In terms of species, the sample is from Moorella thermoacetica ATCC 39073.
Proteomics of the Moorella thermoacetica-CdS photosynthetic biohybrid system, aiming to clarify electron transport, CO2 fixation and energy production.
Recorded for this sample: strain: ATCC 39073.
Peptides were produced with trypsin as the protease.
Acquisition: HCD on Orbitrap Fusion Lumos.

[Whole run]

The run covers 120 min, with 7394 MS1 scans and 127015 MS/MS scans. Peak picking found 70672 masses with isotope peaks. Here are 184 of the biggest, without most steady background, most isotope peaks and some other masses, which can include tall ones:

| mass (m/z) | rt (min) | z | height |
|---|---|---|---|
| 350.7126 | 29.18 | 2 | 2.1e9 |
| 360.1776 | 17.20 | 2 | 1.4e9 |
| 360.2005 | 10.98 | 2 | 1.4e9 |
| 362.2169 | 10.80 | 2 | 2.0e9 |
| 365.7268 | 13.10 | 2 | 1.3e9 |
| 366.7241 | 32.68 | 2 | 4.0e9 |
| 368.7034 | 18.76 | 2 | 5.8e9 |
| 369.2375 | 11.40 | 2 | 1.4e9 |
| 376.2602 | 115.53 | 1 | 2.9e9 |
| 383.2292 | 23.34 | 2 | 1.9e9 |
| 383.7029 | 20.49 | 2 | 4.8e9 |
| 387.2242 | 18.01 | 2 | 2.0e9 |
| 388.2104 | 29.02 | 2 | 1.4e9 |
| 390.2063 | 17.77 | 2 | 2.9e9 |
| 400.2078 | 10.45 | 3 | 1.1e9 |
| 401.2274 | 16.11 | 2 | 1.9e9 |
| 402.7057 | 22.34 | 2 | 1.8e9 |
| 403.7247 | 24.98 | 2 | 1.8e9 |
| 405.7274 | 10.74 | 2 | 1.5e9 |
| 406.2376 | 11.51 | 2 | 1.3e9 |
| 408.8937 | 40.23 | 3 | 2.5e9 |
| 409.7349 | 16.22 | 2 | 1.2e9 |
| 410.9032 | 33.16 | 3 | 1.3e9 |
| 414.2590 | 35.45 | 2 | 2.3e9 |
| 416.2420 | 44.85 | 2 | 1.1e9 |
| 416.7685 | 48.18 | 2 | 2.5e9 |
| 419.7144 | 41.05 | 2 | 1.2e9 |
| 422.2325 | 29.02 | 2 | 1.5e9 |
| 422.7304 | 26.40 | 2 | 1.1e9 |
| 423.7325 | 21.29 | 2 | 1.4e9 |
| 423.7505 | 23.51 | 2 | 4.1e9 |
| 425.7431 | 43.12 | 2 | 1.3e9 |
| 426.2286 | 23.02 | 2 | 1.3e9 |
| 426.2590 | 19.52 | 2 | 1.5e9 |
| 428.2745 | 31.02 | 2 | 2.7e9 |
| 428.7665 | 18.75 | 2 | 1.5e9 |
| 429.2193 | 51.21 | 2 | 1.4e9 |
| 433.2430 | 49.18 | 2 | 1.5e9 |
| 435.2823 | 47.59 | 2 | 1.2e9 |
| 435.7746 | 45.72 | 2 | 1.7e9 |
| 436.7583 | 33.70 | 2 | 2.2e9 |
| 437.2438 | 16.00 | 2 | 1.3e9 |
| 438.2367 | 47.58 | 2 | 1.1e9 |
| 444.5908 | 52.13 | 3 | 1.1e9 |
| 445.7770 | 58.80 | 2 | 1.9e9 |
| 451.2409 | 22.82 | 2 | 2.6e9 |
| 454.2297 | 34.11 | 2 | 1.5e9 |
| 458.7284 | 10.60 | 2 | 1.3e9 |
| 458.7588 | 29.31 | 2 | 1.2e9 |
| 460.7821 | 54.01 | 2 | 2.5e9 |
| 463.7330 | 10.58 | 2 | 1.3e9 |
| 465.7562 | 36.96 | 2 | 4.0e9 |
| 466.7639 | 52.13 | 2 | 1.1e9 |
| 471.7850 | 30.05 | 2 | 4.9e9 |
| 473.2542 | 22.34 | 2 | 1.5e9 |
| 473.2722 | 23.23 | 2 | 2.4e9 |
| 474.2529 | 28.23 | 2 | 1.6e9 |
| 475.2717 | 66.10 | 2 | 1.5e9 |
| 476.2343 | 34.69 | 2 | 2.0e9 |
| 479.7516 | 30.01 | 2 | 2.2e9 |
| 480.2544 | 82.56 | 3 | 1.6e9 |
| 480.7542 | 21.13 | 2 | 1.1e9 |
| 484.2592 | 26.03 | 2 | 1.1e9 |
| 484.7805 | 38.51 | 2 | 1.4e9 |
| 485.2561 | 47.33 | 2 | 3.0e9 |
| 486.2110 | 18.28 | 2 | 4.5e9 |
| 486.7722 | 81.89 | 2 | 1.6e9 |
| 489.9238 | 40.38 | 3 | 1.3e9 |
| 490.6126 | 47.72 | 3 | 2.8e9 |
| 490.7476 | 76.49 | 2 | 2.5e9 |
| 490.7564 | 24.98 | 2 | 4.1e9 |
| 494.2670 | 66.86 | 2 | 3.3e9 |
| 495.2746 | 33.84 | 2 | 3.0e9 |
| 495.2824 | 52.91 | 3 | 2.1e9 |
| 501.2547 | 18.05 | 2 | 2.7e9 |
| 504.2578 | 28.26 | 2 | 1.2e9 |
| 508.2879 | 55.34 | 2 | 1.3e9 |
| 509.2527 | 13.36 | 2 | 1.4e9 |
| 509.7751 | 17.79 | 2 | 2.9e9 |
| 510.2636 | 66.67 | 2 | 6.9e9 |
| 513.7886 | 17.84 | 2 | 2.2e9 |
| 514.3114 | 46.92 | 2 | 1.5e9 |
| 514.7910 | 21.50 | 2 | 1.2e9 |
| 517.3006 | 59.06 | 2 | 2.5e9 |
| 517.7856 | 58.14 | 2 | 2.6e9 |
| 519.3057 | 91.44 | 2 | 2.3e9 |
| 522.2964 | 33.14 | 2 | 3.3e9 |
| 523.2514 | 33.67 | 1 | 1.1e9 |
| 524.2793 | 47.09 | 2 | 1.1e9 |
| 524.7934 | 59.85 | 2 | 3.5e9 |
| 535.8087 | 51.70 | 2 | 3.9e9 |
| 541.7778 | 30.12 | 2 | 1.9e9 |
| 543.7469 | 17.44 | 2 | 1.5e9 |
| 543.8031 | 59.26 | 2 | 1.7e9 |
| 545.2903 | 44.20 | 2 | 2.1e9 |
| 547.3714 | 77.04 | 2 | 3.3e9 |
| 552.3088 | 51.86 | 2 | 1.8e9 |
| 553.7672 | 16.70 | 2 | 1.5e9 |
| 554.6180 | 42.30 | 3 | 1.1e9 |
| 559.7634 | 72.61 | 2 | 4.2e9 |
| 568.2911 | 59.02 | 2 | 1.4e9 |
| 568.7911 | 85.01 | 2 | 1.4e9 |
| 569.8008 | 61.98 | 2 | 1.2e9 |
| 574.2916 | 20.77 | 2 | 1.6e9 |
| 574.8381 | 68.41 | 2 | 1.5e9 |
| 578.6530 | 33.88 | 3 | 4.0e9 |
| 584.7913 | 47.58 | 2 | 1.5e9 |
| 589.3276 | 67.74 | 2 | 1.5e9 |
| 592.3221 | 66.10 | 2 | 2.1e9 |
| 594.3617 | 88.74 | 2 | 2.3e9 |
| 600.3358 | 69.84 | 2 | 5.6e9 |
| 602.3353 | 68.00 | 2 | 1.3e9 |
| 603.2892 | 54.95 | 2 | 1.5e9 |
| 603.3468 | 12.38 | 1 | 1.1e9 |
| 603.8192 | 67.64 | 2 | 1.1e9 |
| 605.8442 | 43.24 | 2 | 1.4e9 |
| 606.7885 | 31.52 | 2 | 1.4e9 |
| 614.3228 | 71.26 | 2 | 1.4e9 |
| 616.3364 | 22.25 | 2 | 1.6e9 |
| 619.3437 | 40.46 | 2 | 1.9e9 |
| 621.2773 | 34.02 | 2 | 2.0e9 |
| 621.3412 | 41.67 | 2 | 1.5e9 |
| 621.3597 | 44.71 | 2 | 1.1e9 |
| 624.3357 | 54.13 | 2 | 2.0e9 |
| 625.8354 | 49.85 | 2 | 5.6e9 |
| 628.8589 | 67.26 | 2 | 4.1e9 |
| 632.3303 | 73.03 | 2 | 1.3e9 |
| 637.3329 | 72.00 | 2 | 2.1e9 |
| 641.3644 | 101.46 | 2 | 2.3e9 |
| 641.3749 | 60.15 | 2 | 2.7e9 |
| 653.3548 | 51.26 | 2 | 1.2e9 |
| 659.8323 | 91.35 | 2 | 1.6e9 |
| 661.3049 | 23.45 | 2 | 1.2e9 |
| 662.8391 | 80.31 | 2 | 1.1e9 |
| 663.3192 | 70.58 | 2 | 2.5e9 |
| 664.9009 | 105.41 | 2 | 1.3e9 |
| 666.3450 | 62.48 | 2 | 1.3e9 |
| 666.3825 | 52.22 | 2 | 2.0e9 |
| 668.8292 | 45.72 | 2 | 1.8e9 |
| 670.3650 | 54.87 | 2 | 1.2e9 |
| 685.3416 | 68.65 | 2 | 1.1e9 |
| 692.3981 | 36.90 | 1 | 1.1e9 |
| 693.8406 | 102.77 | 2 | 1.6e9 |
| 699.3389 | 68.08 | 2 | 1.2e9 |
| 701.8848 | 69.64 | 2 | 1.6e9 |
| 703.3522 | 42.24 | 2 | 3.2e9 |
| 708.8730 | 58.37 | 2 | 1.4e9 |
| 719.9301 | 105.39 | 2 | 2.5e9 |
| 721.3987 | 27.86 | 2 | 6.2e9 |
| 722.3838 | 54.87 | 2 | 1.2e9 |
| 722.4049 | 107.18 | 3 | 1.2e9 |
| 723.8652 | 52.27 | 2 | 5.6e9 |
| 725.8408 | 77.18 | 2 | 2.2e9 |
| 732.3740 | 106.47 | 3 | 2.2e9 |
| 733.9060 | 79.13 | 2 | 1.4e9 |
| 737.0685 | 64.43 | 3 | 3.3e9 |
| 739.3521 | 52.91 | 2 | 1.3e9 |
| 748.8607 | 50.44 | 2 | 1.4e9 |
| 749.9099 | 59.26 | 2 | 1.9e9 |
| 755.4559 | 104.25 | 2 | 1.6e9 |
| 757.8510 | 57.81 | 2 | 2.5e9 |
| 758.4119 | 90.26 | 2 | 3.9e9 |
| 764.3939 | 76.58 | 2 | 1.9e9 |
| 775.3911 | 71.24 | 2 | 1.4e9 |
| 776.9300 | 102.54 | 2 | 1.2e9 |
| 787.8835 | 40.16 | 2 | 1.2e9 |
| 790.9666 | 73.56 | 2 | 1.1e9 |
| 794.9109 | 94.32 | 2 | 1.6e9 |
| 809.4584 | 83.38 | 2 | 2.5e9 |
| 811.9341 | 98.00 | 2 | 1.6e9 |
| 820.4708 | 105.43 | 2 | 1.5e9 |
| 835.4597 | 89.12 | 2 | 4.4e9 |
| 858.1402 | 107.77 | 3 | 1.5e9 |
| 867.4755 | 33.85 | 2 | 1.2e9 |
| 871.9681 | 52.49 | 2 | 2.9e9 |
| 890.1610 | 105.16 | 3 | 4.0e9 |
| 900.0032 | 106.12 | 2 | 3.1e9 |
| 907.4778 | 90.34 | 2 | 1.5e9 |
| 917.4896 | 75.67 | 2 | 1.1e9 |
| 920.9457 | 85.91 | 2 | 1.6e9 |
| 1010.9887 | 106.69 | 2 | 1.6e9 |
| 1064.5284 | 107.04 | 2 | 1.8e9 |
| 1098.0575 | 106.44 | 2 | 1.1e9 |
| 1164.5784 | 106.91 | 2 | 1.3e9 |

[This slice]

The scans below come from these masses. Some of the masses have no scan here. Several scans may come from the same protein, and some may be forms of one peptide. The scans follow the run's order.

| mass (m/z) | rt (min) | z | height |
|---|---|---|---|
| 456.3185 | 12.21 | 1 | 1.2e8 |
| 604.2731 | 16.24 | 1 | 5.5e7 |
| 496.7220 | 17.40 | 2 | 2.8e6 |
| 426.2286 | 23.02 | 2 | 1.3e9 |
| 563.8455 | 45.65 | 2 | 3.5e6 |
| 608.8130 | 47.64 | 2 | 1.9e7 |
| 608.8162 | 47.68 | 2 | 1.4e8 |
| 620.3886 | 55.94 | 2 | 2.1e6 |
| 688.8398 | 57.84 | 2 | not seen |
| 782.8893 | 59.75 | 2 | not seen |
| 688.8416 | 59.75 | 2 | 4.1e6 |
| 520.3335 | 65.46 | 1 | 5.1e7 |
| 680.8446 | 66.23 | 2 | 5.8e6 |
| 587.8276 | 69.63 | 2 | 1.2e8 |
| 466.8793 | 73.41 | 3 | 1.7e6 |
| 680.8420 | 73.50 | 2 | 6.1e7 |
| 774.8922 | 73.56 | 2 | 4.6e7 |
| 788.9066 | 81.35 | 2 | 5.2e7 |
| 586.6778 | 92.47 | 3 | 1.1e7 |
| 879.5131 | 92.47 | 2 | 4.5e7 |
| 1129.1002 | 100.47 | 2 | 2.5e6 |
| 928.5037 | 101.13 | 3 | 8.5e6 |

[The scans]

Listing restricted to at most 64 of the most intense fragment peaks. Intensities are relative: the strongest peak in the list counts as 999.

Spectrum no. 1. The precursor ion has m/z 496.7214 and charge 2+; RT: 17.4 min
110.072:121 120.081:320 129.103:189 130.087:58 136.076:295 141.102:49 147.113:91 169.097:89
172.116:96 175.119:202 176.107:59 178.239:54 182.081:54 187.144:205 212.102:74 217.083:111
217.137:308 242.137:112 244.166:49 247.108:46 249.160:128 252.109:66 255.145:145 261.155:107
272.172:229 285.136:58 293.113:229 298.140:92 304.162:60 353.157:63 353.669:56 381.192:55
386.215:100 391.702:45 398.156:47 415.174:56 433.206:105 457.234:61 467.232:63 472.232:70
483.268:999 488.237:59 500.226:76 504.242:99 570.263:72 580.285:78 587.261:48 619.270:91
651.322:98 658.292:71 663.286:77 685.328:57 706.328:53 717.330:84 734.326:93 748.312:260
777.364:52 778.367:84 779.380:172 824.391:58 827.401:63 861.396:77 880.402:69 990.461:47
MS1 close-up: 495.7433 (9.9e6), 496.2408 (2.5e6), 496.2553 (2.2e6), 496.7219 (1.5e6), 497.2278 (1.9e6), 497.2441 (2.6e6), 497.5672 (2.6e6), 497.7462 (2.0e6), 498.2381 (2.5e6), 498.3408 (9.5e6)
Matched peaks: y1 +R = 175.12, y2 +E = 304.16, y3 +E = 433.21, y4 +A = 504.24, y5 +D = 619.27, y6 +E = 748.31, y7 +I = 861.40, a2 = 217.14
Sequence: MIEDAEER (99%)
Protein: Cysteine synthase (Moth_1971, Q2RH20)

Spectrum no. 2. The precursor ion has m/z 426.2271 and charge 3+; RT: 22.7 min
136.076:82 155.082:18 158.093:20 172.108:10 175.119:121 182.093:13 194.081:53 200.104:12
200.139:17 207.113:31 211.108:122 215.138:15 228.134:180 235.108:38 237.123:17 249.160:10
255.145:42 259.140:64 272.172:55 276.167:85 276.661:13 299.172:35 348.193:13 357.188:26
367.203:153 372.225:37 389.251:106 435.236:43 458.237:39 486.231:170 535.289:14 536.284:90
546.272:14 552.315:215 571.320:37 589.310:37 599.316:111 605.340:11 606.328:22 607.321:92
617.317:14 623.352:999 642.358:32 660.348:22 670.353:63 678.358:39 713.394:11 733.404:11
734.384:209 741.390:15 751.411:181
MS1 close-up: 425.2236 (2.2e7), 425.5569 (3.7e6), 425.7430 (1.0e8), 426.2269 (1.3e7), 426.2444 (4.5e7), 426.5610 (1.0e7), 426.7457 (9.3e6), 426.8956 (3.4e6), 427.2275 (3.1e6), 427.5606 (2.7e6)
Matched peaks: y1 +R = 175.12, y2 +P = 272.17, y3 +Y = 435.24, y4 +T = 536.28, y5 +A = 607.32, y6 +A = 678.36, b3 +RAE = 357.19, b4 +E = 486.23, b5 +L = 599.32, b6 +A = 670.35, b7 +A = 741.39, y1-NH3 = 158.09, y2-NH3 = 255.15, y5-H2O = 589.31, y6-H2O = 660.35, b4-NH3²⁺ = 235.11, a4 = 458.24, a5 = 571.32, a6 = 642.36, a7 = 713.39, Imm-Y = 136.08
Sequence: RAEELAATYPR (99%)
Protein: Cysteine synthase (Moth_1971, Q2RH20)

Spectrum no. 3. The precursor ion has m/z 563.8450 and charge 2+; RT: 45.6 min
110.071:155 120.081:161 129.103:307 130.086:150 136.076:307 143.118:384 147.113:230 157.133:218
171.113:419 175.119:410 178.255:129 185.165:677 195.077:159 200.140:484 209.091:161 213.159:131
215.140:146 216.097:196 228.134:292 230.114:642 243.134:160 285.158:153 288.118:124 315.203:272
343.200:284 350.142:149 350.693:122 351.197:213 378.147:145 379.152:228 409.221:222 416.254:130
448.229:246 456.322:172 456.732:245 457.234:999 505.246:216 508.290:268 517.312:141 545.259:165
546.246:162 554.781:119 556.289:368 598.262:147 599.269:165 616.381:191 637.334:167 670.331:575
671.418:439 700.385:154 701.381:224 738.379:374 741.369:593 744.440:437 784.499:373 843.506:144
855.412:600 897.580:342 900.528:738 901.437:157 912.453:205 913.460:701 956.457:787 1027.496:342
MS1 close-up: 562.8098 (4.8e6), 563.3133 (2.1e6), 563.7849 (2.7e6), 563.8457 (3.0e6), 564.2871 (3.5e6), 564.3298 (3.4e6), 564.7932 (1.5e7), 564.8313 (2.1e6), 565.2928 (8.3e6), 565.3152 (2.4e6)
Matched peaks: y1 +K = 147.11, y4 +PIV = 456.32, y7 +GGT = 671.42, y8 +I = 784.50, y9 +L = 897.58, b2 +TQ = 230.11, b3 +L = 343.20, y1-H2O = 129.10, y1-NH3 = 130.09, a3 = 315.20
Sequence: TQLIGGTPIVK (99%)
Protein: Cysteine synthase (Moth_1971, Q2RH20)

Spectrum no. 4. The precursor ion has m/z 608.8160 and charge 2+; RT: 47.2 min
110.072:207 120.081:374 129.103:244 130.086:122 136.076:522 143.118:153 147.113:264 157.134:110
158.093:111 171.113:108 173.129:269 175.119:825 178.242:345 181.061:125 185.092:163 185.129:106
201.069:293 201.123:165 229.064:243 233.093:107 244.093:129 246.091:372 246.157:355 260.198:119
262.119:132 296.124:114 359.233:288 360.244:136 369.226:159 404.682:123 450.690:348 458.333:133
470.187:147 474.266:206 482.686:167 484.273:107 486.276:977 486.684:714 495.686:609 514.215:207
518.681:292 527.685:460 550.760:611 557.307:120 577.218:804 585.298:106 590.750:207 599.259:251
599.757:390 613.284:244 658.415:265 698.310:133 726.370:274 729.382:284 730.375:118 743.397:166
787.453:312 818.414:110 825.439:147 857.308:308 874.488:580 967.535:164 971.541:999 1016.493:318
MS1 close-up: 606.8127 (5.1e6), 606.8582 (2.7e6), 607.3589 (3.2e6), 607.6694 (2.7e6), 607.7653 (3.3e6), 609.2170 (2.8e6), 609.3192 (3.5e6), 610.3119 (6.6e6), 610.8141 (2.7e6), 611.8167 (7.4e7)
Matched peaks: y1 +K = 147.11, y4 +VLV = 458.33, y6 +AE = 658.42, y7 +E = 787.45, y8 +S = 874.49, y9 +P = 971.54, y9²⁺ = 486.28, b2 +MN = 246.09, y1-H2O = 129.10, y1-NH3 = 130.09, b2-NH3 = 229.06, int. PSEAE = 514.22, int. PSEAEV = 613.28
Sequence: MNPSEAEVLVK (99%)
Protein: Cysteine synthase (Moth_1971, Q2RH20)

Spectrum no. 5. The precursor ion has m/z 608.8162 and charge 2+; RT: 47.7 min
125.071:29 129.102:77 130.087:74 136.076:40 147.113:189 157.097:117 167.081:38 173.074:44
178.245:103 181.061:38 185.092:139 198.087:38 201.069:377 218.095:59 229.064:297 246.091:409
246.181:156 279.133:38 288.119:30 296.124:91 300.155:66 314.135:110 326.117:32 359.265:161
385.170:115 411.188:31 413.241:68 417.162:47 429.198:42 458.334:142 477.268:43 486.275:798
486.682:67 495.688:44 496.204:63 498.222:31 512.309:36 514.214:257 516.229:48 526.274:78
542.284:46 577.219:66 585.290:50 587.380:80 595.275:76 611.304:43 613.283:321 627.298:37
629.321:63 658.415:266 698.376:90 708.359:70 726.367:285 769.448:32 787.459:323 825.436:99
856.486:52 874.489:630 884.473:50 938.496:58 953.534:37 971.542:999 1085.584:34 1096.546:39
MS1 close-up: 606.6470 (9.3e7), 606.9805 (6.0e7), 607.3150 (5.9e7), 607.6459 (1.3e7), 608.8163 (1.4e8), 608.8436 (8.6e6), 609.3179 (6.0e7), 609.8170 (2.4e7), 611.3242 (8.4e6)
Same precursor as scan 4 and at about the same time. Recurring here: scan 4's b2, y1, y4, y6, y7, y8, y9 and y9²⁺.
Matched peaks: y1 +K = 147.11, y2 +V = 246.18, y3 +L = 359.27, y4 +V = 458.33, y5 +E = 587.38, y6 +A = 658.42, y7 +E = 787.46, y8 +S = 874.49, y9 +P = 971.54, y9²⁺ = 486.28, y10 +N = 1085.58, b2 +MN = 246.09, y1-H2O = 129.10, y1-NH3 = 130.09, y7-H2O = 769.45, y8-H2O = 856.49, y9-H2O = 953.53, y9-H2O²⁺ = 477.27, b2-NH3 = 229.06, b3-NH3 = 326.12, a2 = 218.10, int. PS-CO = 157.10, int. PS-H2O = 167.08, int. PS = 185.09, int. SEA = 288.12, int. PSE-H2O = 296.12, int. AEV = 300.16, int. PSE = 314.14, int. PSEA = 385.17, int. AEVL = 413.24, int. SEAE = 417.16, int. EAEV = 429.20, int. PSEAE = 514.21, int. PSEAEV = 613.28
Sequence: MNPSEAEVLVK (99%)
Protein: Cysteine synthase (Moth_1971, Q2RH20)

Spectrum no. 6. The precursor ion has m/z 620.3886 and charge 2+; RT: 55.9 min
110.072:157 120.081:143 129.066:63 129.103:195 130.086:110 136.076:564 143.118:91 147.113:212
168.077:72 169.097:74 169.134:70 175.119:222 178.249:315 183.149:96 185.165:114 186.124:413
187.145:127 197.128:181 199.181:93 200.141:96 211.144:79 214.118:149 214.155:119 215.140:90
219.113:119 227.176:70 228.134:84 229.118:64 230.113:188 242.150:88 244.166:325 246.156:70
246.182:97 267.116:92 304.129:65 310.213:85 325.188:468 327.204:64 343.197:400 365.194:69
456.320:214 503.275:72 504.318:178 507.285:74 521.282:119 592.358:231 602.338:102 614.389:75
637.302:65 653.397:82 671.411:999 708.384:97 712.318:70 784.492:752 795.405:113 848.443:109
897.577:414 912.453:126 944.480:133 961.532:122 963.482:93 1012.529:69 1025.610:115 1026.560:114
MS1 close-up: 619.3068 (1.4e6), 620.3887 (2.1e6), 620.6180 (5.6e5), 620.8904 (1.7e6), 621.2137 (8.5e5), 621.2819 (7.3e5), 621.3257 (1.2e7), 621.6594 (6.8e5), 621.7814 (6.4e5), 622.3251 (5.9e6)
Compared with scan 3, the neutral mass is about 113.09 Da heavier. Shared peaks include that scan's y1, y4, y7, y8 and y9. Moved by the same mass: scan 3's b2 to 343.20 (b3 here).
Matched peaks: y1 +K = 147.11, y2 +V = 246.18, y4 +PI = 456.32, y6 +GT = 614.39, y7 +G = 671.41, y8 +I = 784.49, y9 +L = 897.58, b2 +IT = 215.14, b3 +Q = 343.20, y1-H2O = 129.10, y1-NH3 = 130.09, y7-H2O = 653.40, y7-H2O²⁺ = 327.20, y10-H2O²⁺ = 504.32, b2-H2O = 197.13, b3-H2O = 325.19, a2 = 187.15, int. PI-CO = 183.15, int. LI-CO = 199.18, int. PI = 211.14, int. QL-CO = 214.16, int. LI = 227.18, int. IGG = 228.13, int. TQ = 230.11, int. QL = 242.15, int. PIV = 310.21
Sequence: ITQLIGGTPIVK (99%)
Protein: Cysteine synthase (Moth_1971, Q2RH20)

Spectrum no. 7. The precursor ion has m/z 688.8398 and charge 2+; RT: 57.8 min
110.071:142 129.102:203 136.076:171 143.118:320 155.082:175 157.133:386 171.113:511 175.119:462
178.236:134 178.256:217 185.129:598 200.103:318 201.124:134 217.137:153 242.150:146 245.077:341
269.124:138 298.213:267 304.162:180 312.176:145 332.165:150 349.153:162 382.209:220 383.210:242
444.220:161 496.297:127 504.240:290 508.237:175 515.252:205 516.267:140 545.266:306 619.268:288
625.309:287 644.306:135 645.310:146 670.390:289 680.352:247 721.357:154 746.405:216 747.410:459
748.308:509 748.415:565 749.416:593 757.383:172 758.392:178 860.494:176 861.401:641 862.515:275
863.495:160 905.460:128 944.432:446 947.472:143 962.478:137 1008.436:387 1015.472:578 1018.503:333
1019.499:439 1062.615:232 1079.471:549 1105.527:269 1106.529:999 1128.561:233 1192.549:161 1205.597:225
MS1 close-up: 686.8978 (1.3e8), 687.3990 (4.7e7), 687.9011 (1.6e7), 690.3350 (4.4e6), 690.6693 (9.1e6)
Compared with scan 1, the neutral mass is about 384.24 Da heavier. Recurring here: scan 1's y1, y2, y4, y5, y6 and y7.
Matched peaks: y1 +R = 175.12, y2 +E = 304.16, y4 +AE = 504.24, y5 +D = 619.27, y6 +E = 748.31, y7 +I = 861.40, y8 +M(ox) = 1008.44, y9 +A = 1079.47, y10 +L = 1192.55, b2 +IA = 185.13, b3 +L = 298.21, y8-CH4SO = 944.43, y9-CH4SO = 1015.47, y10-CH4SO = 1128.56, a2 = 157.13, int. LAM(ox) = 332.17
Sequence: IALAM(ox)IEDAEER (99%)
Protein: Cysteine synthase (Moth_1971, Q2RH20)
Looks chimeric with: VAVSGGFLEAGPDR, 2+, precursor 687.86. Ions: b2 = 171.11, y4 = 444.22, y7 = 757.38, y10 = 1018.50, y11 = 1105.53

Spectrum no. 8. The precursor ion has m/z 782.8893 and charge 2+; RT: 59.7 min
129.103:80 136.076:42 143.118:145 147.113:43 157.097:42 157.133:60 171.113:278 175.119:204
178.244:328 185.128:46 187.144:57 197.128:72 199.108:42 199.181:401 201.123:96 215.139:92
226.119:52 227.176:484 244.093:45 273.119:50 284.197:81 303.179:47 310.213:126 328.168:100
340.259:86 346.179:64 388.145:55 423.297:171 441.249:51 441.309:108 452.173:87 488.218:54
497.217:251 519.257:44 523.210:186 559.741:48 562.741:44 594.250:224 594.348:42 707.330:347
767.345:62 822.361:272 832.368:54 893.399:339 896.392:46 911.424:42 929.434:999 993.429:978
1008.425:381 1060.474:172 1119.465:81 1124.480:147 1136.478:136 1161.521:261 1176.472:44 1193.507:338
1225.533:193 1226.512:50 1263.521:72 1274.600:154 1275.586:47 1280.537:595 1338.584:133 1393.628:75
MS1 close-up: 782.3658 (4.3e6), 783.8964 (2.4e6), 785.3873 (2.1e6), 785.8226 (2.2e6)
Matched peaks: y1 +R = 175.12, y4 +SQE = 519.26, y6 +TM(ox) = 767.35, y7 +E = 896.39, y8 +P = 993.43, y8²⁺ = 497.22, y9 +M = 1124.48, y9²⁺ = 562.74, y10 +T = 1225.53, y11 +L = 1338.58, b2 +LI = 227.18, b3 +L = 340.26, b4 +T = 441.31, y8-CH4SO = 929.43, y8-H2O²⁺ = 488.22, y9-CH4SO = 1060.47, y10-CH4SO = 1161.52, y11-CH4SO = 1274.60, b4-H2O = 423.30, a2 = 199.18, int. LTM-H2O = 328.17, int. LTM = 346.18
Sequence: LILTMPETM(ox)SQER (99%)
Protein: Cysteine synthase (Moth_1971, Q2RH20)

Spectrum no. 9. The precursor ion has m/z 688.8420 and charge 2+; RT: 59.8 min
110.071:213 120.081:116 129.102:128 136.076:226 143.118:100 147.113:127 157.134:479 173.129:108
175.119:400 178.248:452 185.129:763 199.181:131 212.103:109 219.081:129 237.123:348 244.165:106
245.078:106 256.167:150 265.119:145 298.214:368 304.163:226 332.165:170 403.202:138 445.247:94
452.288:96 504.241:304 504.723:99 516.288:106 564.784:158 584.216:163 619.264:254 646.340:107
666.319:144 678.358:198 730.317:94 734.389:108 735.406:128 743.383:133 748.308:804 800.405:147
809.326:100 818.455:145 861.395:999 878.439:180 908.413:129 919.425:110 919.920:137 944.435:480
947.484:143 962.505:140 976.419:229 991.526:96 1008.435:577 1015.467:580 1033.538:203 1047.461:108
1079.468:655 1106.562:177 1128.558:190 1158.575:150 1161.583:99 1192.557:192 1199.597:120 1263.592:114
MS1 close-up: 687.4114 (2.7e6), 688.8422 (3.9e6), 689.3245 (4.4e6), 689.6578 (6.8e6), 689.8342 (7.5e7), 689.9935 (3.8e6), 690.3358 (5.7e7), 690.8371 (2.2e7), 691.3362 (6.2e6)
Same precursor as scan 7, but 2 min later. The peaks in common include scan 7's y2, y4, y5, y6, y7, y8, y9 and y10.
Matched peaks: y1 +R = 175.12, y2 +E = 304.16, y4 +AE = 504.24, y5 +D = 619.26, y6 +E = 748.31, y7 +I = 861.40, y8 +M(ox) = 1008.44, y8²⁺ = 504.72, y9 +A = 1079.47, y10 +L = 1192.56, y11 +A = 1263.59, b2 +IA = 185.13, b3 +L = 298.21, b5 +AM(ox) = 516.29, y8-CH4SO = 944.44, y9-CH4SO = 1015.47, y10-CH4SO = 1128.56, y11-CH4SO = 1199.60, b5-CH4SO = 452.29, a2 = 157.13, int. AM(ox) = 219.08, int. ED = 245.08, int. ALA = 256.17, int. LAM(ox) = 332.17, int. ALAM(ox) = 403.20, int. LAM(ox)I = 445.25
Sequence: IALAM(ox)IEDAEER (99%)
Protein: Cysteine synthase (Moth_1971, Q2RH20)
Looks chimeric with: AMHEDPQVPNFGPPGYGPR, 3+, precursor 689.32. Ions: b5 = 584.22, y7 = 743.38, y8 = 800.41, b7 = 809.33, y11 = 1158.58

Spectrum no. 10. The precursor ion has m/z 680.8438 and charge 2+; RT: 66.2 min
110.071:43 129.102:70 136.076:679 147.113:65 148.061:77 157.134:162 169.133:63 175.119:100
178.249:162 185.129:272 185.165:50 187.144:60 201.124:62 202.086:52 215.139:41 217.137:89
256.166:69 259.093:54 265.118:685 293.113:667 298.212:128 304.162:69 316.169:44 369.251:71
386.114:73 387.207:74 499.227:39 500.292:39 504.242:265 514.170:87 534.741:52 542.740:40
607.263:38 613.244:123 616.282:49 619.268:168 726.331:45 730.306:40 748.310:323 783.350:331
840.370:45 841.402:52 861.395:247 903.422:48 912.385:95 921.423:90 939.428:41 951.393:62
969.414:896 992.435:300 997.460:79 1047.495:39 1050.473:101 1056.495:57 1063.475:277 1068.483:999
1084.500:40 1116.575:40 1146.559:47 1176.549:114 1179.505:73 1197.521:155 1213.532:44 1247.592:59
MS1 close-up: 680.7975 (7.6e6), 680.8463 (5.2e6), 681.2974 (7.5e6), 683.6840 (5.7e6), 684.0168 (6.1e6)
Compared with scan 7, the neutral mass is about 15.99 Da lighter. Shared peaks include that scan's b2, b3, y1, y2, y4, y5, y6 and y7. Shifted by that mass: that scan's y8 to 992.44, y9 to 1063.48, y10 to 1176.55.
Matched peaks: y1 +R = 175.12, y2 +E = 304.16, y4 +AE = 504.24, y5 +D = 619.27, y6 +E = 748.31, y7 +I = 861.40, y8 +M = 992.44, y9 +A = 1063.48, y10 +L = 1176.55, y11 +A = 1247.59, b2 +IA = 185.13, b3 +L = 298.21, b4 +A = 369.25, b5 +M = 500.29, y6-H2O = 730.31, a2 = 157.13, int. ALA = 256.17, int. LAM = 316.17, int. ALAM = 387.21
Sequence: IALAMIEDAEER (99%)
Protein: Cysteine synthase (Moth_1971, Q2RH20)

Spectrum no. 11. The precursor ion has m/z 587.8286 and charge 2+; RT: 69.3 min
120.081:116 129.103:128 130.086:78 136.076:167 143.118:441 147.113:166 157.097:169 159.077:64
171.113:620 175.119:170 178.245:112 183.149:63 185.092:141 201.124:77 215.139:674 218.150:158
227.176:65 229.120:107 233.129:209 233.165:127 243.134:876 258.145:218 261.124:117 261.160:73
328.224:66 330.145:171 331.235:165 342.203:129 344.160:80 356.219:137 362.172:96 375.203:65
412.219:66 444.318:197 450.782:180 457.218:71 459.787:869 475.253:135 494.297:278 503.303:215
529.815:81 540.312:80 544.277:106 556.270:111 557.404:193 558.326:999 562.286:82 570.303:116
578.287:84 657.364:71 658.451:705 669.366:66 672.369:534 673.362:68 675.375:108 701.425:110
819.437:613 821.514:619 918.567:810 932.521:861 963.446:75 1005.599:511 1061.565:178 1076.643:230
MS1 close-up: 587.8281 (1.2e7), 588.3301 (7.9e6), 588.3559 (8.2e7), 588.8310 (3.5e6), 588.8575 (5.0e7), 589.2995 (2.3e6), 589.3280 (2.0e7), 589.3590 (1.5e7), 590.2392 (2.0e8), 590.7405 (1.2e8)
Matched peaks: y1 +K = 147.11, y6 = 558.33, y7 +N = 672.37, y8 +F = 819.44, y9 +L = 932.52, y10 +E = 1061.57, b2 +LE = 243.13, b3 +L = 356.22, y1-H2O = 129.10, y1-NH3 = 130.09, y6-H2O = 540.31, a2 = 215.14, a3 = 328.22, int. LFN = 375.20, int. PGGSI = 412.22, Imm-F = 120.08
Sequence: LELFNPGGSIK (99%)
Protein: Cysteine synthase (Moth_1971, Q2RH20)
Looks chimeric with: VASPYTIILAK, 2+, precursor 588.36. Ions: b2 = 171.11, y2 = 218.15, b3 = 258.15, y3 = 331.24, y4 = 444.32, y5 = 557.40, y6 = 658.45, y7 = 821.51, y8 = 918.57, y9 = 1005.60, y10 = 1076.64

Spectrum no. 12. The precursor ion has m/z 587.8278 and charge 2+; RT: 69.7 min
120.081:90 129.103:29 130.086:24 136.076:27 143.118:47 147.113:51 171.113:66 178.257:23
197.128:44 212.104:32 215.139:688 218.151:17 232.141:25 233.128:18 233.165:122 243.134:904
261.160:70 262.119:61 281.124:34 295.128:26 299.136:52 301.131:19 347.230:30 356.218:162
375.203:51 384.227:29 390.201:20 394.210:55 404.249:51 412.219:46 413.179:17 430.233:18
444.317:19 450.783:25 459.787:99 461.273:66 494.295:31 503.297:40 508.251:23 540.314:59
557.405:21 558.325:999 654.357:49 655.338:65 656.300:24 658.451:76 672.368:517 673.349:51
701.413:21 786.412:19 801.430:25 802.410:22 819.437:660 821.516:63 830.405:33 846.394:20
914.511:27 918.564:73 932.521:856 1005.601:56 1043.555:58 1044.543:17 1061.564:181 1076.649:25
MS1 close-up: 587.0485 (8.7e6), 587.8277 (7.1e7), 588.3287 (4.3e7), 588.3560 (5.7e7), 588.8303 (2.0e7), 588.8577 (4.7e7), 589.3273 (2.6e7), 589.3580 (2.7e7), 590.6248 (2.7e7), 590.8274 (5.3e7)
Same precursor as scan 11 and at about the same time. Shared peaks include that scan's b2, b3, y1, y6, y7, y8, y9 and y10.
Matched peaks: y1 +K = 147.11, y3 +SI = 347.23, y4 +G = 404.25, y5 +G = 461.27, y6 +P = 558.33, y7 +N = 672.37, y8 +F = 819.44, y9 +L = 932.52, y10 +E = 1061.56, b2 +LE = 243.13, b3 +L = 356.22, y1-H2O = 129.10, y1-NH3 = 130.09, y6-H2O = 540.31, y7-H2O = 654.36, y7-NH3 = 655.34, y8-H2O = 801.43, y8-NH3 = 802.41, y9-H2O = 914.51, y10-H2O = 1043.56, y10-NH3 = 1044.54, a2 = 215.14, int. NP = 212.10, int. LF-CO = 233.17, int. LF = 261.16, int. FN = 262.12, int. PGGS = 299.14, int. LFN = 375.20, int. ELF = 390.20, int. PGGSI = 412.22, Imm-F = 120.08
Sequence: LELFNPGGSIK (99%)
Protein: Cysteine synthase (Moth_1971, Q2RH20)
Looks chimeric with: VASPYTIILAK, 2+, precursor 588.36. Ions: b2 = 171.11, y2 = 218.15, y4 = 444.32, y5 = 557.41, y6 = 658.45, y7 = 821.52, y8 = 918.56, y9 = 1005.60

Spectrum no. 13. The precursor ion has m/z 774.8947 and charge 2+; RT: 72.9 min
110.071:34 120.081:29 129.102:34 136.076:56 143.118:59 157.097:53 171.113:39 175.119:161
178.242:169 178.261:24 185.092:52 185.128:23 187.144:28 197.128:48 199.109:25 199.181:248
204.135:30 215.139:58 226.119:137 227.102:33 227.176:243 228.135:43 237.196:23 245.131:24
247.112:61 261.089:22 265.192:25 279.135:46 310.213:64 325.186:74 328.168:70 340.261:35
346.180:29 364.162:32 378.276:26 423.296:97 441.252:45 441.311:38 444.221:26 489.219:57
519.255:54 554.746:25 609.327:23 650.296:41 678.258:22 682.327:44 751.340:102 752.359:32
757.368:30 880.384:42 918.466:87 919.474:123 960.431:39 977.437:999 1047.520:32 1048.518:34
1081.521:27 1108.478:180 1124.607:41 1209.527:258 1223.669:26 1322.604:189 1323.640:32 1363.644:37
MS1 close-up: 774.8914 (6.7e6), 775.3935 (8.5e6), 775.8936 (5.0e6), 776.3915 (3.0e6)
Against scan 8, the neutral mass is about 15.99 Da lighter. The peaks in common include scan 8's b2, b3, b4, y1 and y4. Shifted by that mass, divided by the ion's charge: scan 8's y6 to 751.34, y7 to 880.38, y8 to 977.44, y8²⁺ to 489.22, y9 to 1108.48.
Matched peaks: y1 +R = 175.12, y4 +SQE = 519.26, y5 +M = 650.30, y6 +T = 751.34, y7 +E = 880.38, y8 +P = 977.44, y8²⁺ = 489.22, y9 +M = 1108.48, y9²⁺ = 554.75, y10 +T = 1209.53, y11 +L = 1322.60, b2 +LI = 227.18, b3 +L = 340.26, b4 +T = 441.31, b4-H2O = 423.30, a2 = 199.18, int. LT-CO = 187.14, int. LT-H2O = 197.13, int. PE-CO = 199.11, int. LT = 215.14, int. PE = 227.10, int. LTM-H2O = 328.17, int. LTM = 346.18
Sequence: LILTMPETMSQER (99%)
Protein: Cysteine synthase (Moth_1971, Q2RH20)

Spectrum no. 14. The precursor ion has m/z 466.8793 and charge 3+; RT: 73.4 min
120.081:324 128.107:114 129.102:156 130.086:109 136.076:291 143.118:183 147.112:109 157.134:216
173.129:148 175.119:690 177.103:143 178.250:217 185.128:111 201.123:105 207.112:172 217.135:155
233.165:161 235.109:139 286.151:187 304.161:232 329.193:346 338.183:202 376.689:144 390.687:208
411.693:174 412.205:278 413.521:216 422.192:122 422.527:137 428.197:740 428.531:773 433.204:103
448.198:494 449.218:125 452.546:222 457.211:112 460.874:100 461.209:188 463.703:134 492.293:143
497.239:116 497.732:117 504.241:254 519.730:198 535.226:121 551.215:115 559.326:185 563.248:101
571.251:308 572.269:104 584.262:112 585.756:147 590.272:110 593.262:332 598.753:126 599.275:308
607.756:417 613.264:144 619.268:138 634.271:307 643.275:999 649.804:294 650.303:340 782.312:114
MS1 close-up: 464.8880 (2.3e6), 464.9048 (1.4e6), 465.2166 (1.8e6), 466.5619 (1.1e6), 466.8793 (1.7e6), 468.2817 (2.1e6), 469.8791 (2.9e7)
Relative to scan 10, the neutral mass is about 37.94 Da heavier. Shared peaks include scan 10's b2, y1, y2, y4 and y5.
Matched peaks: y1 +R = 175.12, y2 +E = 304.16, y3 +E = 433.20, y4 +A = 504.24, y5 +D = 619.27, y9²⁺ = 551.22, y10²⁺ +L = 607.76, y11²⁺ +A = 643.28, b2 +IA = 185.13, y2-H2O = 286.15, y10-H2O²⁺ = 598.75, y11-H2O²⁺ = 634.27, a2 = 157.13, p-H2O³⁺ = 460.87, p-NH3³⁺ = 461.21
Sequence: IALAMIEDAEER with a calcium ion in place of two protons (+37.947 Da) (unlocalised) (90%)
Protein: Cysteine synthase (Moth_1971, Q2RH20)

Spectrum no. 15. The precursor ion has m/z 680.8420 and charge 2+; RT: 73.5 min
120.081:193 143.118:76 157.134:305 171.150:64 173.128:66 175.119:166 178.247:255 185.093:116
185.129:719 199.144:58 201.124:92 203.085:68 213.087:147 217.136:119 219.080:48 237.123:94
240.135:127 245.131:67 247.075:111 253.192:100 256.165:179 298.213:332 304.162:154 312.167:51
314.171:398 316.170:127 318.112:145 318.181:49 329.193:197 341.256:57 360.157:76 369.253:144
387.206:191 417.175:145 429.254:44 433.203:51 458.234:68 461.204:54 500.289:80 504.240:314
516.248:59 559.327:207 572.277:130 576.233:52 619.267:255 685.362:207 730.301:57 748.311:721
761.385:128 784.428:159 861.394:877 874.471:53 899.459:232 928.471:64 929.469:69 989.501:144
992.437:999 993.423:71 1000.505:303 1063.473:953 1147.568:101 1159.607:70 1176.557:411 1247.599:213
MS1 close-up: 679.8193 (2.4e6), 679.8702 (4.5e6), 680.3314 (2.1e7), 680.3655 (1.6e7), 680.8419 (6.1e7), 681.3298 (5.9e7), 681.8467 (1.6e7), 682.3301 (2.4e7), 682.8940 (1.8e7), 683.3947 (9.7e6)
The same precursor as scan 10, but 7 min later. Recurring here: that scan's y4, y5, y6, y7, y8, y9, y10 and y11.
Matched peaks: y1 +R = 175.12, y2 +E = 304.16, y3 +E = 433.20, y4 +A = 504.24, y5 +D = 619.27, y6 +E = 748.31, y7 +I = 861.39, y8 +M = 992.44, y9 +A = 1063.47, y10 +L = 1176.56, y11 +A = 1247.60, b2 +IA = 185.13, b3 +L = 298.21, b4 +A = 369.25, b5 +M = 500.29, y6-H2O = 730.30, a2 = 157.13, a4 = 341.26, int. AM = 203.09, int. MI-CO = 217.14, int. MI = 245.13, int. ALA = 256.17, int. LAM = 316.17, int. ALAM = 387.21, int. LAMI = 429.25
Sequence: IALAMIEDAEER (99%)
Protein: Cysteine synthase (Moth_1971, Q2RH20)
Looks chimeric with: DPFTDVINEPGR, 2+, precursor 680.33. Ions: b2 = 213.09, y3 = 329.19, b3 = 360.16, y4 = 458.23, b4 = 461.20, y5 = 572.28, b5 = 576.23, y6 = 685.36, y7 = 784.43, y8 = 899.46, y9 = 1000.51, y10 = 1147.57

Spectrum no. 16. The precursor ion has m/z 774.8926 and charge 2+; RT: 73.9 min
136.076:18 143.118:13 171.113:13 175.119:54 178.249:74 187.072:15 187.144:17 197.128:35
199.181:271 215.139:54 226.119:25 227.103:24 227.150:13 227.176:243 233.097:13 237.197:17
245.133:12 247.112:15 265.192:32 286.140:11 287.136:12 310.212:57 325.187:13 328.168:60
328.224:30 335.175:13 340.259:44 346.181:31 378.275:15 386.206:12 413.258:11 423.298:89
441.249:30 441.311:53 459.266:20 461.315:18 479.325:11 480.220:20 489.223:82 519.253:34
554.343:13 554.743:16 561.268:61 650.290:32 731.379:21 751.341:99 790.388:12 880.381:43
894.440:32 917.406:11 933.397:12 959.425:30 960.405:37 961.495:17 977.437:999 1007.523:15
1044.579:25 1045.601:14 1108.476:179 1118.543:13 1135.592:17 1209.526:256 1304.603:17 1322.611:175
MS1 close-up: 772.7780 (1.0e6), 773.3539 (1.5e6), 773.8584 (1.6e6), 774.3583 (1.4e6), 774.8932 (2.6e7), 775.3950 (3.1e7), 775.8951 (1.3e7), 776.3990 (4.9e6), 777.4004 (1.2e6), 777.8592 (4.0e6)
The same precursor as scan 13. Shared peaks include scan 13's y6, y7, y8, y8²⁺, y9, y9²⁺, y10 and y11.
Matched peaks: y1 +R = 175.12, y4 +SQE = 519.25, y5 +M = 650.29, y6 +T = 751.34, y7 +E = 880.38, y8 +P = 977.44, y8²⁺ = 489.22, y9 +M = 1108.48, y9²⁺ = 554.74, y10 +T = 1209.53, y11 +L = 1322.61, b2 +LI = 227.18, b3 +L = 340.26, b4 +T = 441.31, y2-NH3 = 287.14, y8-H2O = 959.43, y8-NH3 = 960.41, y8-H2O²⁺ = 480.22, y11-H2O = 1304.60, b4-H2O = 423.30, b5-H2O = 554.34, a2 = 199.18, int. LT-CO = 187.14, int. LT-H2O = 197.13, int. LT = 215.14, int. PE = 227.10, int. TM = 233.10, int. ILT-H2O = 310.21, int. LTM-H2O = 328.17, int. ILT = 328.22, int. LTM = 346.18, int. ILTM = 459.27
Sequence: LILTMPETMSQER (99%)
Protein: Cysteine synthase (Moth_1971, Q2RH20)

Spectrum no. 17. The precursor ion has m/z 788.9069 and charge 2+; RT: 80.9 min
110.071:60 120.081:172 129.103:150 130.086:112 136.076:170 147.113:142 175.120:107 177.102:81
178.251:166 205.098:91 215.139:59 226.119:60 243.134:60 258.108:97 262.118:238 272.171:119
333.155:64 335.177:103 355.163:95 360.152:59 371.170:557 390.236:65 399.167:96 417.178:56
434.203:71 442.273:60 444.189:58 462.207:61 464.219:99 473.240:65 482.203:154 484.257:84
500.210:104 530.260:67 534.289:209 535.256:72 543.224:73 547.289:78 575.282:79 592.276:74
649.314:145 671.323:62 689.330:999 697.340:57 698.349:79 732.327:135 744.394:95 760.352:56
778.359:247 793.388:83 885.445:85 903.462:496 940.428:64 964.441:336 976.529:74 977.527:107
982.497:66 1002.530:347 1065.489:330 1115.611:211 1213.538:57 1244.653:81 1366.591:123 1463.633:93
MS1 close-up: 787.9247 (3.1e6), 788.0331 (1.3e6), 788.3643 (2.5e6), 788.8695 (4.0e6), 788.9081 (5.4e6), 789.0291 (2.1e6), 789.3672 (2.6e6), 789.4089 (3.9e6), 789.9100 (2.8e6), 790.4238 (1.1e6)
Matched peaks: y1 +K = 147.11, y3 +GM = 335.18, y4 +E = 464.22, y5 +A = 535.26, y6 +G = 592.28, y7 +P = 689.33, y9 +LT = 903.46, y10 +V = 1002.53, y11 +L = 1115.61, y12 +E = 1244.65, b2 +GF = 205.10, b3 +G = 262.12, b4 +A = 333.16, b6 +EL = 575.28, y1-H2O = 129.10, y1-NH3 = 130.09, y7-H2O = 671.32, y9-H2O = 885.45, b5-H2O = 444.19, a2 = 177.10, a6 = 547.29, int. LT = 215.14, int. PGA = 226.12, int. EL = 243.13, int. GAE = 258.11, int. PGAE = 355.16, int. PGAEGM = 543.22, Imm-F = 120.08
Sequence: GFGAELVLTPGAEGMK (99%)
Protein: Cysteine synthase (Moth_1971, Q2RH20)

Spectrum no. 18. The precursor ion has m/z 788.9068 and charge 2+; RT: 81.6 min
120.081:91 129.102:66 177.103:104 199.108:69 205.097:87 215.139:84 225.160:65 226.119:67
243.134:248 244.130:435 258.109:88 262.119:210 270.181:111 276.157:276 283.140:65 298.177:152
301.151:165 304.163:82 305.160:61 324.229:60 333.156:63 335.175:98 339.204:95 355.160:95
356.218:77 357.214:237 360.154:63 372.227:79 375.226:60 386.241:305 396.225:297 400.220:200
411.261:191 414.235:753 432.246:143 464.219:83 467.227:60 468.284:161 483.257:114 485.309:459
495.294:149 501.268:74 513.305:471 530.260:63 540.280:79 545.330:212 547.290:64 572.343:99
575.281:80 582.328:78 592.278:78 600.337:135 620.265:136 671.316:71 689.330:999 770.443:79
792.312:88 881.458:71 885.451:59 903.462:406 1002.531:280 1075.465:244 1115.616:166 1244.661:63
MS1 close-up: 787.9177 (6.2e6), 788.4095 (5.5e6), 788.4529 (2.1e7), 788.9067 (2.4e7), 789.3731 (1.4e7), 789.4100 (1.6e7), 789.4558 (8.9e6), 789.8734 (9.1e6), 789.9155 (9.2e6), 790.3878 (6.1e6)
The same precursor as scan 17. Recurring here: that scan's y3, y4, y6, y7, y9, y10, y11 and y12.
Matched peaks: y3 +GMK = 335.18, y4 +E = 464.22, y6 +GA = 592.28, y7 +P = 689.33, y9 +LT = 903.46, y10 +V = 1002.53, y11 +L = 1115.62, y12 +E = 1244.66, b2 +GF = 205.10, b3 +G = 262.12, b4 +A = 333.16, b6 +EL = 575.28, y1-H2O = 129.10, y7-H2O = 671.32, y9-H2O = 885.45, a2 = 177.10, a4 = 305.16, a6 = 547.29, int. PGA = 226.12, int. GAE = 258.11, int. PGAE = 355.16, int. VLTP = 411.26, Imm-F = 120.08
Sequence: GFGAELVLTPGAEGMK (99%)
Protein: Cysteine synthase (Moth_1971, Q2RH20)

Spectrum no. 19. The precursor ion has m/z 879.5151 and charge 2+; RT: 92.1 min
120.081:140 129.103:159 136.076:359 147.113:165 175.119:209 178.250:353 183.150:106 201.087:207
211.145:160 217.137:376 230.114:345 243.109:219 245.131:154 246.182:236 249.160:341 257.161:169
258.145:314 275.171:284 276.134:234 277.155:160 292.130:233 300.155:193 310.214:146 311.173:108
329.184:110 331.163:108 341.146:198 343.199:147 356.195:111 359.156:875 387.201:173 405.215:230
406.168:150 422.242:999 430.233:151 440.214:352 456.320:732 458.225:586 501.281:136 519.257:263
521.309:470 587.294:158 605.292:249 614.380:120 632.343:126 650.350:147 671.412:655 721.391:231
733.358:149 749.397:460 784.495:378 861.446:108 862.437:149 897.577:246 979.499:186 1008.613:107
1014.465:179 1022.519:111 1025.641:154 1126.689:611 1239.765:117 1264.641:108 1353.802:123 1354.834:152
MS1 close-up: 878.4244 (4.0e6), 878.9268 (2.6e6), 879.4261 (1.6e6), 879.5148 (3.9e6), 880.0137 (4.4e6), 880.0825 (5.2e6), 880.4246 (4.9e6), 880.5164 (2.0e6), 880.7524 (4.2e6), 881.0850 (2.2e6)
Relative to scan 6, this peptide measures about 518.25 Da heavier. The peaks in common include that scan's y1, y2, y4, y6, y7, y8 and y9. Shifted by that mass: that scan's b3 to 861.45 (b7 here).
Matched peaks: y1 +K = 147.11, y2 +V = 246.18, y4 +PI = 456.32, y6 +GT = 614.38, y7 +G = 671.41, y8 +I = 784.50, y9 +L = 897.58, y10 +Q = 1025.64, y11 +T = 1126.69, y12 +I = 1239.77, y13 +N = 1353.80, b2 +IY = 277.16, b3 +Q = 405.22, b4 +N = 519.26, b5 +I = 632.34, b7 +TQ = 861.45, y1-H2O = 129.10, y10-NH3 = 1008.61, b3-H2O = 387.20, a2 = 249.16, int. PIV = 310.21, int. NIT-H2O = 311.17, int. NIT = 329.18, int. ITQ = 343.20, int. QNI = 356.20, Imm-Y = 136.08
Sequence: IYQNITQLIGGTPIVK (99%)
Protein: Cysteine synthase (Moth_1971, Q2RH20)

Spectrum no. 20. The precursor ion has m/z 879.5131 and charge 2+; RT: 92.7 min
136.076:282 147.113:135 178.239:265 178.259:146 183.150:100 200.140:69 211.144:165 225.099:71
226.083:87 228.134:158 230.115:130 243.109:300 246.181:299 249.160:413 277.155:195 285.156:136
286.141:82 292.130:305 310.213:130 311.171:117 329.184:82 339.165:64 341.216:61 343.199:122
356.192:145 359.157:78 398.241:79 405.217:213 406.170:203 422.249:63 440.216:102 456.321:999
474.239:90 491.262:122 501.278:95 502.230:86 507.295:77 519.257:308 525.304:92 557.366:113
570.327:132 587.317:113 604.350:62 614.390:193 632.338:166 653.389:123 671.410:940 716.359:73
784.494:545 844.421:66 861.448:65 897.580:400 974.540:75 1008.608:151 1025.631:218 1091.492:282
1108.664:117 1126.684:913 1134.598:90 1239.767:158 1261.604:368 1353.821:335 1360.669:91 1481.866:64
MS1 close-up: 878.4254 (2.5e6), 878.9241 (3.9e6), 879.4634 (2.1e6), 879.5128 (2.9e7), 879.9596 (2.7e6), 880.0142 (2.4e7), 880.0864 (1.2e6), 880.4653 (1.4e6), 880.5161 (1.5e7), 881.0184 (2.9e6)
Same precursor as scan 19. Shared peaks include scan 19's y6, y7, y8, y9, y10, y11, y12 and y13.
Matched peaks: y1 +K = 147.11, y2 +V = 246.18, y4 +PI = 456.32, y5 +T = 557.37, y6 +G = 614.39, y7 +G = 671.41, y8 +I = 784.49, y9 +L = 897.58, y10 +Q = 1025.63, y11 +T = 1126.68, y12 +I = 1239.77, y13 +N = 1353.82, y14 +Q = 1481.87, b2 +IY = 277.16, b3 +Q = 405.22, b4 +N = 519.26, b5 +I = 632.34, b7 +TQ = 861.45, b8 +L = 974.54, y10-NH3 = 1008.61, y11-H2O = 1108.66, b4-NH3 = 502.23, b6-NH3 = 716.36, b7-NH3 = 844.42, a2 = 249.16, a4 = 491.26, a5 = 604.35, int. PI-CO = 183.15, int. NI-CO = 200.14, int. PI = 211.14, int. NI = 228.13, int. TQ = 230.12, int. QN = 243.11, int. YQ = 292.13, int. PIV = 310.21, int. NIT-H2O = 311.17, int. NIT = 329.18, int. LIGG = 341.22, int. ITQ = 343.20, int. QNI = 356.19, int. YQN = 406.17, Imm-Y = 136.08
Sequence: IYQNITQLIGGTPIVK (99%)
Protein: Cysteine synthase (Moth_1971, Q2RH20)

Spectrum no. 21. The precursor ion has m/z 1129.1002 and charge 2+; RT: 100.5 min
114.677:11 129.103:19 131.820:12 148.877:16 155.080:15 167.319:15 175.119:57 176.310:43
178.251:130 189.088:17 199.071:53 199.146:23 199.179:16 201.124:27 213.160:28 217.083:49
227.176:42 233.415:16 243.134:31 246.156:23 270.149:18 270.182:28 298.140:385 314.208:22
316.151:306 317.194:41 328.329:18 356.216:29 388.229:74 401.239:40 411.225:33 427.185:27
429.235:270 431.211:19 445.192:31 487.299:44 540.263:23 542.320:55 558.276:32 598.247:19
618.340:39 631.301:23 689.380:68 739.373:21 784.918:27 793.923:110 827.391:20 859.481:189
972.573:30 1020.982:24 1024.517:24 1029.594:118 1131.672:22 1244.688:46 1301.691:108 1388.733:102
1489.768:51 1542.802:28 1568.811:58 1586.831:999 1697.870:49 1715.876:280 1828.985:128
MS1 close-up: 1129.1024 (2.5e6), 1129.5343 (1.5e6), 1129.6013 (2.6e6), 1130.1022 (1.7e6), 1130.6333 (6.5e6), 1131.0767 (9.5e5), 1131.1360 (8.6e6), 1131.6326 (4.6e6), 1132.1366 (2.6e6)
Matched peaks: y1 +R = 175.12, y2 +A = 246.16, y3 +A = 317.19, y4 +A = 388.23, y5 +V = 487.30, y6 +M = 618.34, y7 +A = 689.38, y9 +GL = 859.48, y10 +I = 972.57, y11 +G = 1029.59, y13 +NT = 1244.69, y14 +G = 1301.69, y15 +S = 1388.73, y16 +T = 1489.77, y17 +P = 1586.83, y17²⁺ = 793.92, y18 +E = 1715.88, y19 +I = 1828.99, b2 +DT = 217.08, b3 +V = 316.15, b4 +I = 429.24, b5 +I = 542.32, b16 = 1568.81, y17-H2O²⁺ = 784.92, y18-H2O = 1697.87, b2-H2O = 199.07, b3-H2O = 298.14, b4-H2O = 411.23, a2 = 189.09, a4 = 401.24, int. II-CO = 199.18, int. TV = 201.12, int. VI = 213.16, int. II = 227.18, int. IE = 243.13, int. TVI = 314.21, int. IIE = 356.22
Sequence: DTVIIEPTSGNTGIGLAMVAAAR (99%)
Protein: Cysteine synthase (Moth_1971, Q2RH20)

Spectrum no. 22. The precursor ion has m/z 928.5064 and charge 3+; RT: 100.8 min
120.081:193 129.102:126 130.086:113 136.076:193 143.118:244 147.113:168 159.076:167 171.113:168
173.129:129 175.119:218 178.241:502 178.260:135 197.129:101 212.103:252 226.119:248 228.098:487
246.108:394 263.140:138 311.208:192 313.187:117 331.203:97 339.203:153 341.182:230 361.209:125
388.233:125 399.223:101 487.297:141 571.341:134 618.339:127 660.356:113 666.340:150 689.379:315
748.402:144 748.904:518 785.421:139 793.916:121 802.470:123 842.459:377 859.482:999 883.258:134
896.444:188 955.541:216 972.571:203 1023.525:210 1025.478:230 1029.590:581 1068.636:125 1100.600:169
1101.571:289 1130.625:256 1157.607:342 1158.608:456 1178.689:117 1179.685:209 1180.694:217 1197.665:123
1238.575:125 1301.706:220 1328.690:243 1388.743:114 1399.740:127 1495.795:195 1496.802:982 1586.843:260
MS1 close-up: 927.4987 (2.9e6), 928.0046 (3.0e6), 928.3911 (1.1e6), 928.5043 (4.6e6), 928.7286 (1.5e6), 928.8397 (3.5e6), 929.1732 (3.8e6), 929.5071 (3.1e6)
Compared with scan 21, this peptide measures about 526.31 Da heavier. Recurring here: scan 21's y7, y9, y10, y11, y14, y15, y17 and y17²⁺. Shifted by that mass: that scan's b3 to 842.46 (b8 here), b4 to 955.54 (b9 here), b5 to 1068.64 (b10 here).
Matched peaks: y1 +R = 175.12, y4 +AAA = 388.23, y5 +V = 487.30, y6 +M = 618.34, y7 +A = 689.38, y8 +L = 802.47, y9 +G = 859.48, y10 +I = 972.57, y11 +G = 1029.59, y12 +T = 1130.63, y14 +GN = 1301.71, y15 +S = 1388.74, y17 +PT = 1586.84, y17²⁺ = 793.92, b2 +GL = 171.11, b4 +LD = 399.22, b8 = 842.46, b9 +I = 955.54, b10 +I = 1068.64, b11 +E = 1197.67, y8-NH3 = 785.42, b11-H2O = 1179.69, a2 = 143.12, int. TSG-H2O = 228.10, int. TSG = 246.11, int. VAAA = 313.19, b11-H2O+i = 1180.69
Sequence: GLLDKDTVIIEPTSGNTGIGLAMVAAAR (99%)
Protein: Cysteine synthase (Moth_1971, Q2RH20)

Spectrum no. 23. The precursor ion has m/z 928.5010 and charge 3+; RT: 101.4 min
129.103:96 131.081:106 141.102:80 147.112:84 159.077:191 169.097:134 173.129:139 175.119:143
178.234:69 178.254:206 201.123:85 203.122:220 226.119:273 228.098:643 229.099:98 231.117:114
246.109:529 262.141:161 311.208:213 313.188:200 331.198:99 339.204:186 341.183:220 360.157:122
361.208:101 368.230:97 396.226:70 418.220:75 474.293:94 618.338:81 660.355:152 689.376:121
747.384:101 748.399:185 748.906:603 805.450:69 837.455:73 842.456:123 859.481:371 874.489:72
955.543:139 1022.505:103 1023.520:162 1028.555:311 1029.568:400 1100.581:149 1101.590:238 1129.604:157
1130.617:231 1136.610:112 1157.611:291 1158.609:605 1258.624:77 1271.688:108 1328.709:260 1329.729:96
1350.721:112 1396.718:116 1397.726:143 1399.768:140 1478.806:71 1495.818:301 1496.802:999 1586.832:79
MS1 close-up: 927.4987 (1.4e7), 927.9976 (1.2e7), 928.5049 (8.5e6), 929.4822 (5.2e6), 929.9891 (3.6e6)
The same precursor as scan 22. Recurring here: that scan's b8, b9, y1, y6, y7, y9, y12 and y17.
Matched peaks: y1 +R = 175.12, y6 = 618.34, y7 +A = 689.38, y9 +GL = 859.48, y12 +TGI = 1130.62, y17 = 1586.83, b8 = 842.46, b9 +I = 955.54
Sequence: GLLDKDTVIIEPTSGNTGIGLAMVAAAR (90%)
Protein: Cysteine synthase (Moth_1971, Q2RH20)

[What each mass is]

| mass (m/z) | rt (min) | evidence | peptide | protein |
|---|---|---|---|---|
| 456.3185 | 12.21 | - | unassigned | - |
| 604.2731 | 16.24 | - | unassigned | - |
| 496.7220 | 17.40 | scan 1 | MIEDAEER | Cysteine synthase (Q2RH20) |
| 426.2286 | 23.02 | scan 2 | RAEELAATYPR | Cysteine synthase (Q2RH20) |
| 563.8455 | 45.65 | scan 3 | TQLIGGTPIVK | Cysteine synthase (Q2RH20) |
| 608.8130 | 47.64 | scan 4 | MNPSEAEVLVK | Cysteine synthase (Q2RH20) |
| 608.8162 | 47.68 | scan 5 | MNPSEAEVLVK | Cysteine synthase (Q2RH20) |
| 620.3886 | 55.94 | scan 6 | ITQLIGGTPIVK | Cysteine synthase (Q2RH20) |
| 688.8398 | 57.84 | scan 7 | IALAM(ox)IEDAEER | Cysteine synthase (Q2RH20) |
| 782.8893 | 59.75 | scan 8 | LILTMPETM(ox)SQER | Cysteine synthase (Q2RH20) |
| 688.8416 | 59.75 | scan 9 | IALAM(ox)IEDAEER | Cysteine synthase (Q2RH20) |
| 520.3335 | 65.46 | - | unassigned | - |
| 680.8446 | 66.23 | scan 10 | IALAMIEDAEER | Cysteine synthase (Q2RH20) |
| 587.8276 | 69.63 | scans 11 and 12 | LELFNPGGSIK | Cysteine synthase (Q2RH20) |
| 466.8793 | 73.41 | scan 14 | IALAMIEDAEER and a calcium ion in place of two protons (+37.947 Da), position not fixed by the fragments | Cysteine synthase (Q2RH20) |
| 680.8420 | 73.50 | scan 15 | IALAMIEDAEER | Cysteine synthase (Q2RH20) |
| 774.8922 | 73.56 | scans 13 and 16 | LILTMPETMSQER | Cysteine synthase (Q2RH20) |
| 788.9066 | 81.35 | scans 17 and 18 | GFGAELVLTPGAEGMK | Cysteine synthase (Q2RH20) |
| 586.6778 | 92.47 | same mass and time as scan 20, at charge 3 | IYQNITQLIGGTPIVK | Cysteine synthase (Q2RH20) |
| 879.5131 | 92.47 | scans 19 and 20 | IYQNITQLIGGTPIVK | Cysteine synthase (Q2RH20) |
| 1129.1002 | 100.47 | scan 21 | DTVIIEPTSGNTGIGLAMVAAAR | Cysteine synthase (Q2RH20) |
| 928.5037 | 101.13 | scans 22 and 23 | GLLDKDTVIIEPTSGNTGIGLAMVAAAR | Cysteine synthase (Q2RH20) |

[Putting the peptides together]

- Scans 1, 2, 3, 4, 5, 6, 7, 8, 9, 10, 11, 12, 13, 14, 15, 16, 17, 18, 19, 20, 21, 22 and 23: 12 peptides of Cysteine synthase (Moth_1971, Q2RH20). These scans cover residues 4-19, 23-44, 47-86, 90-102, 108-123 and 128-138 of its 308 residues.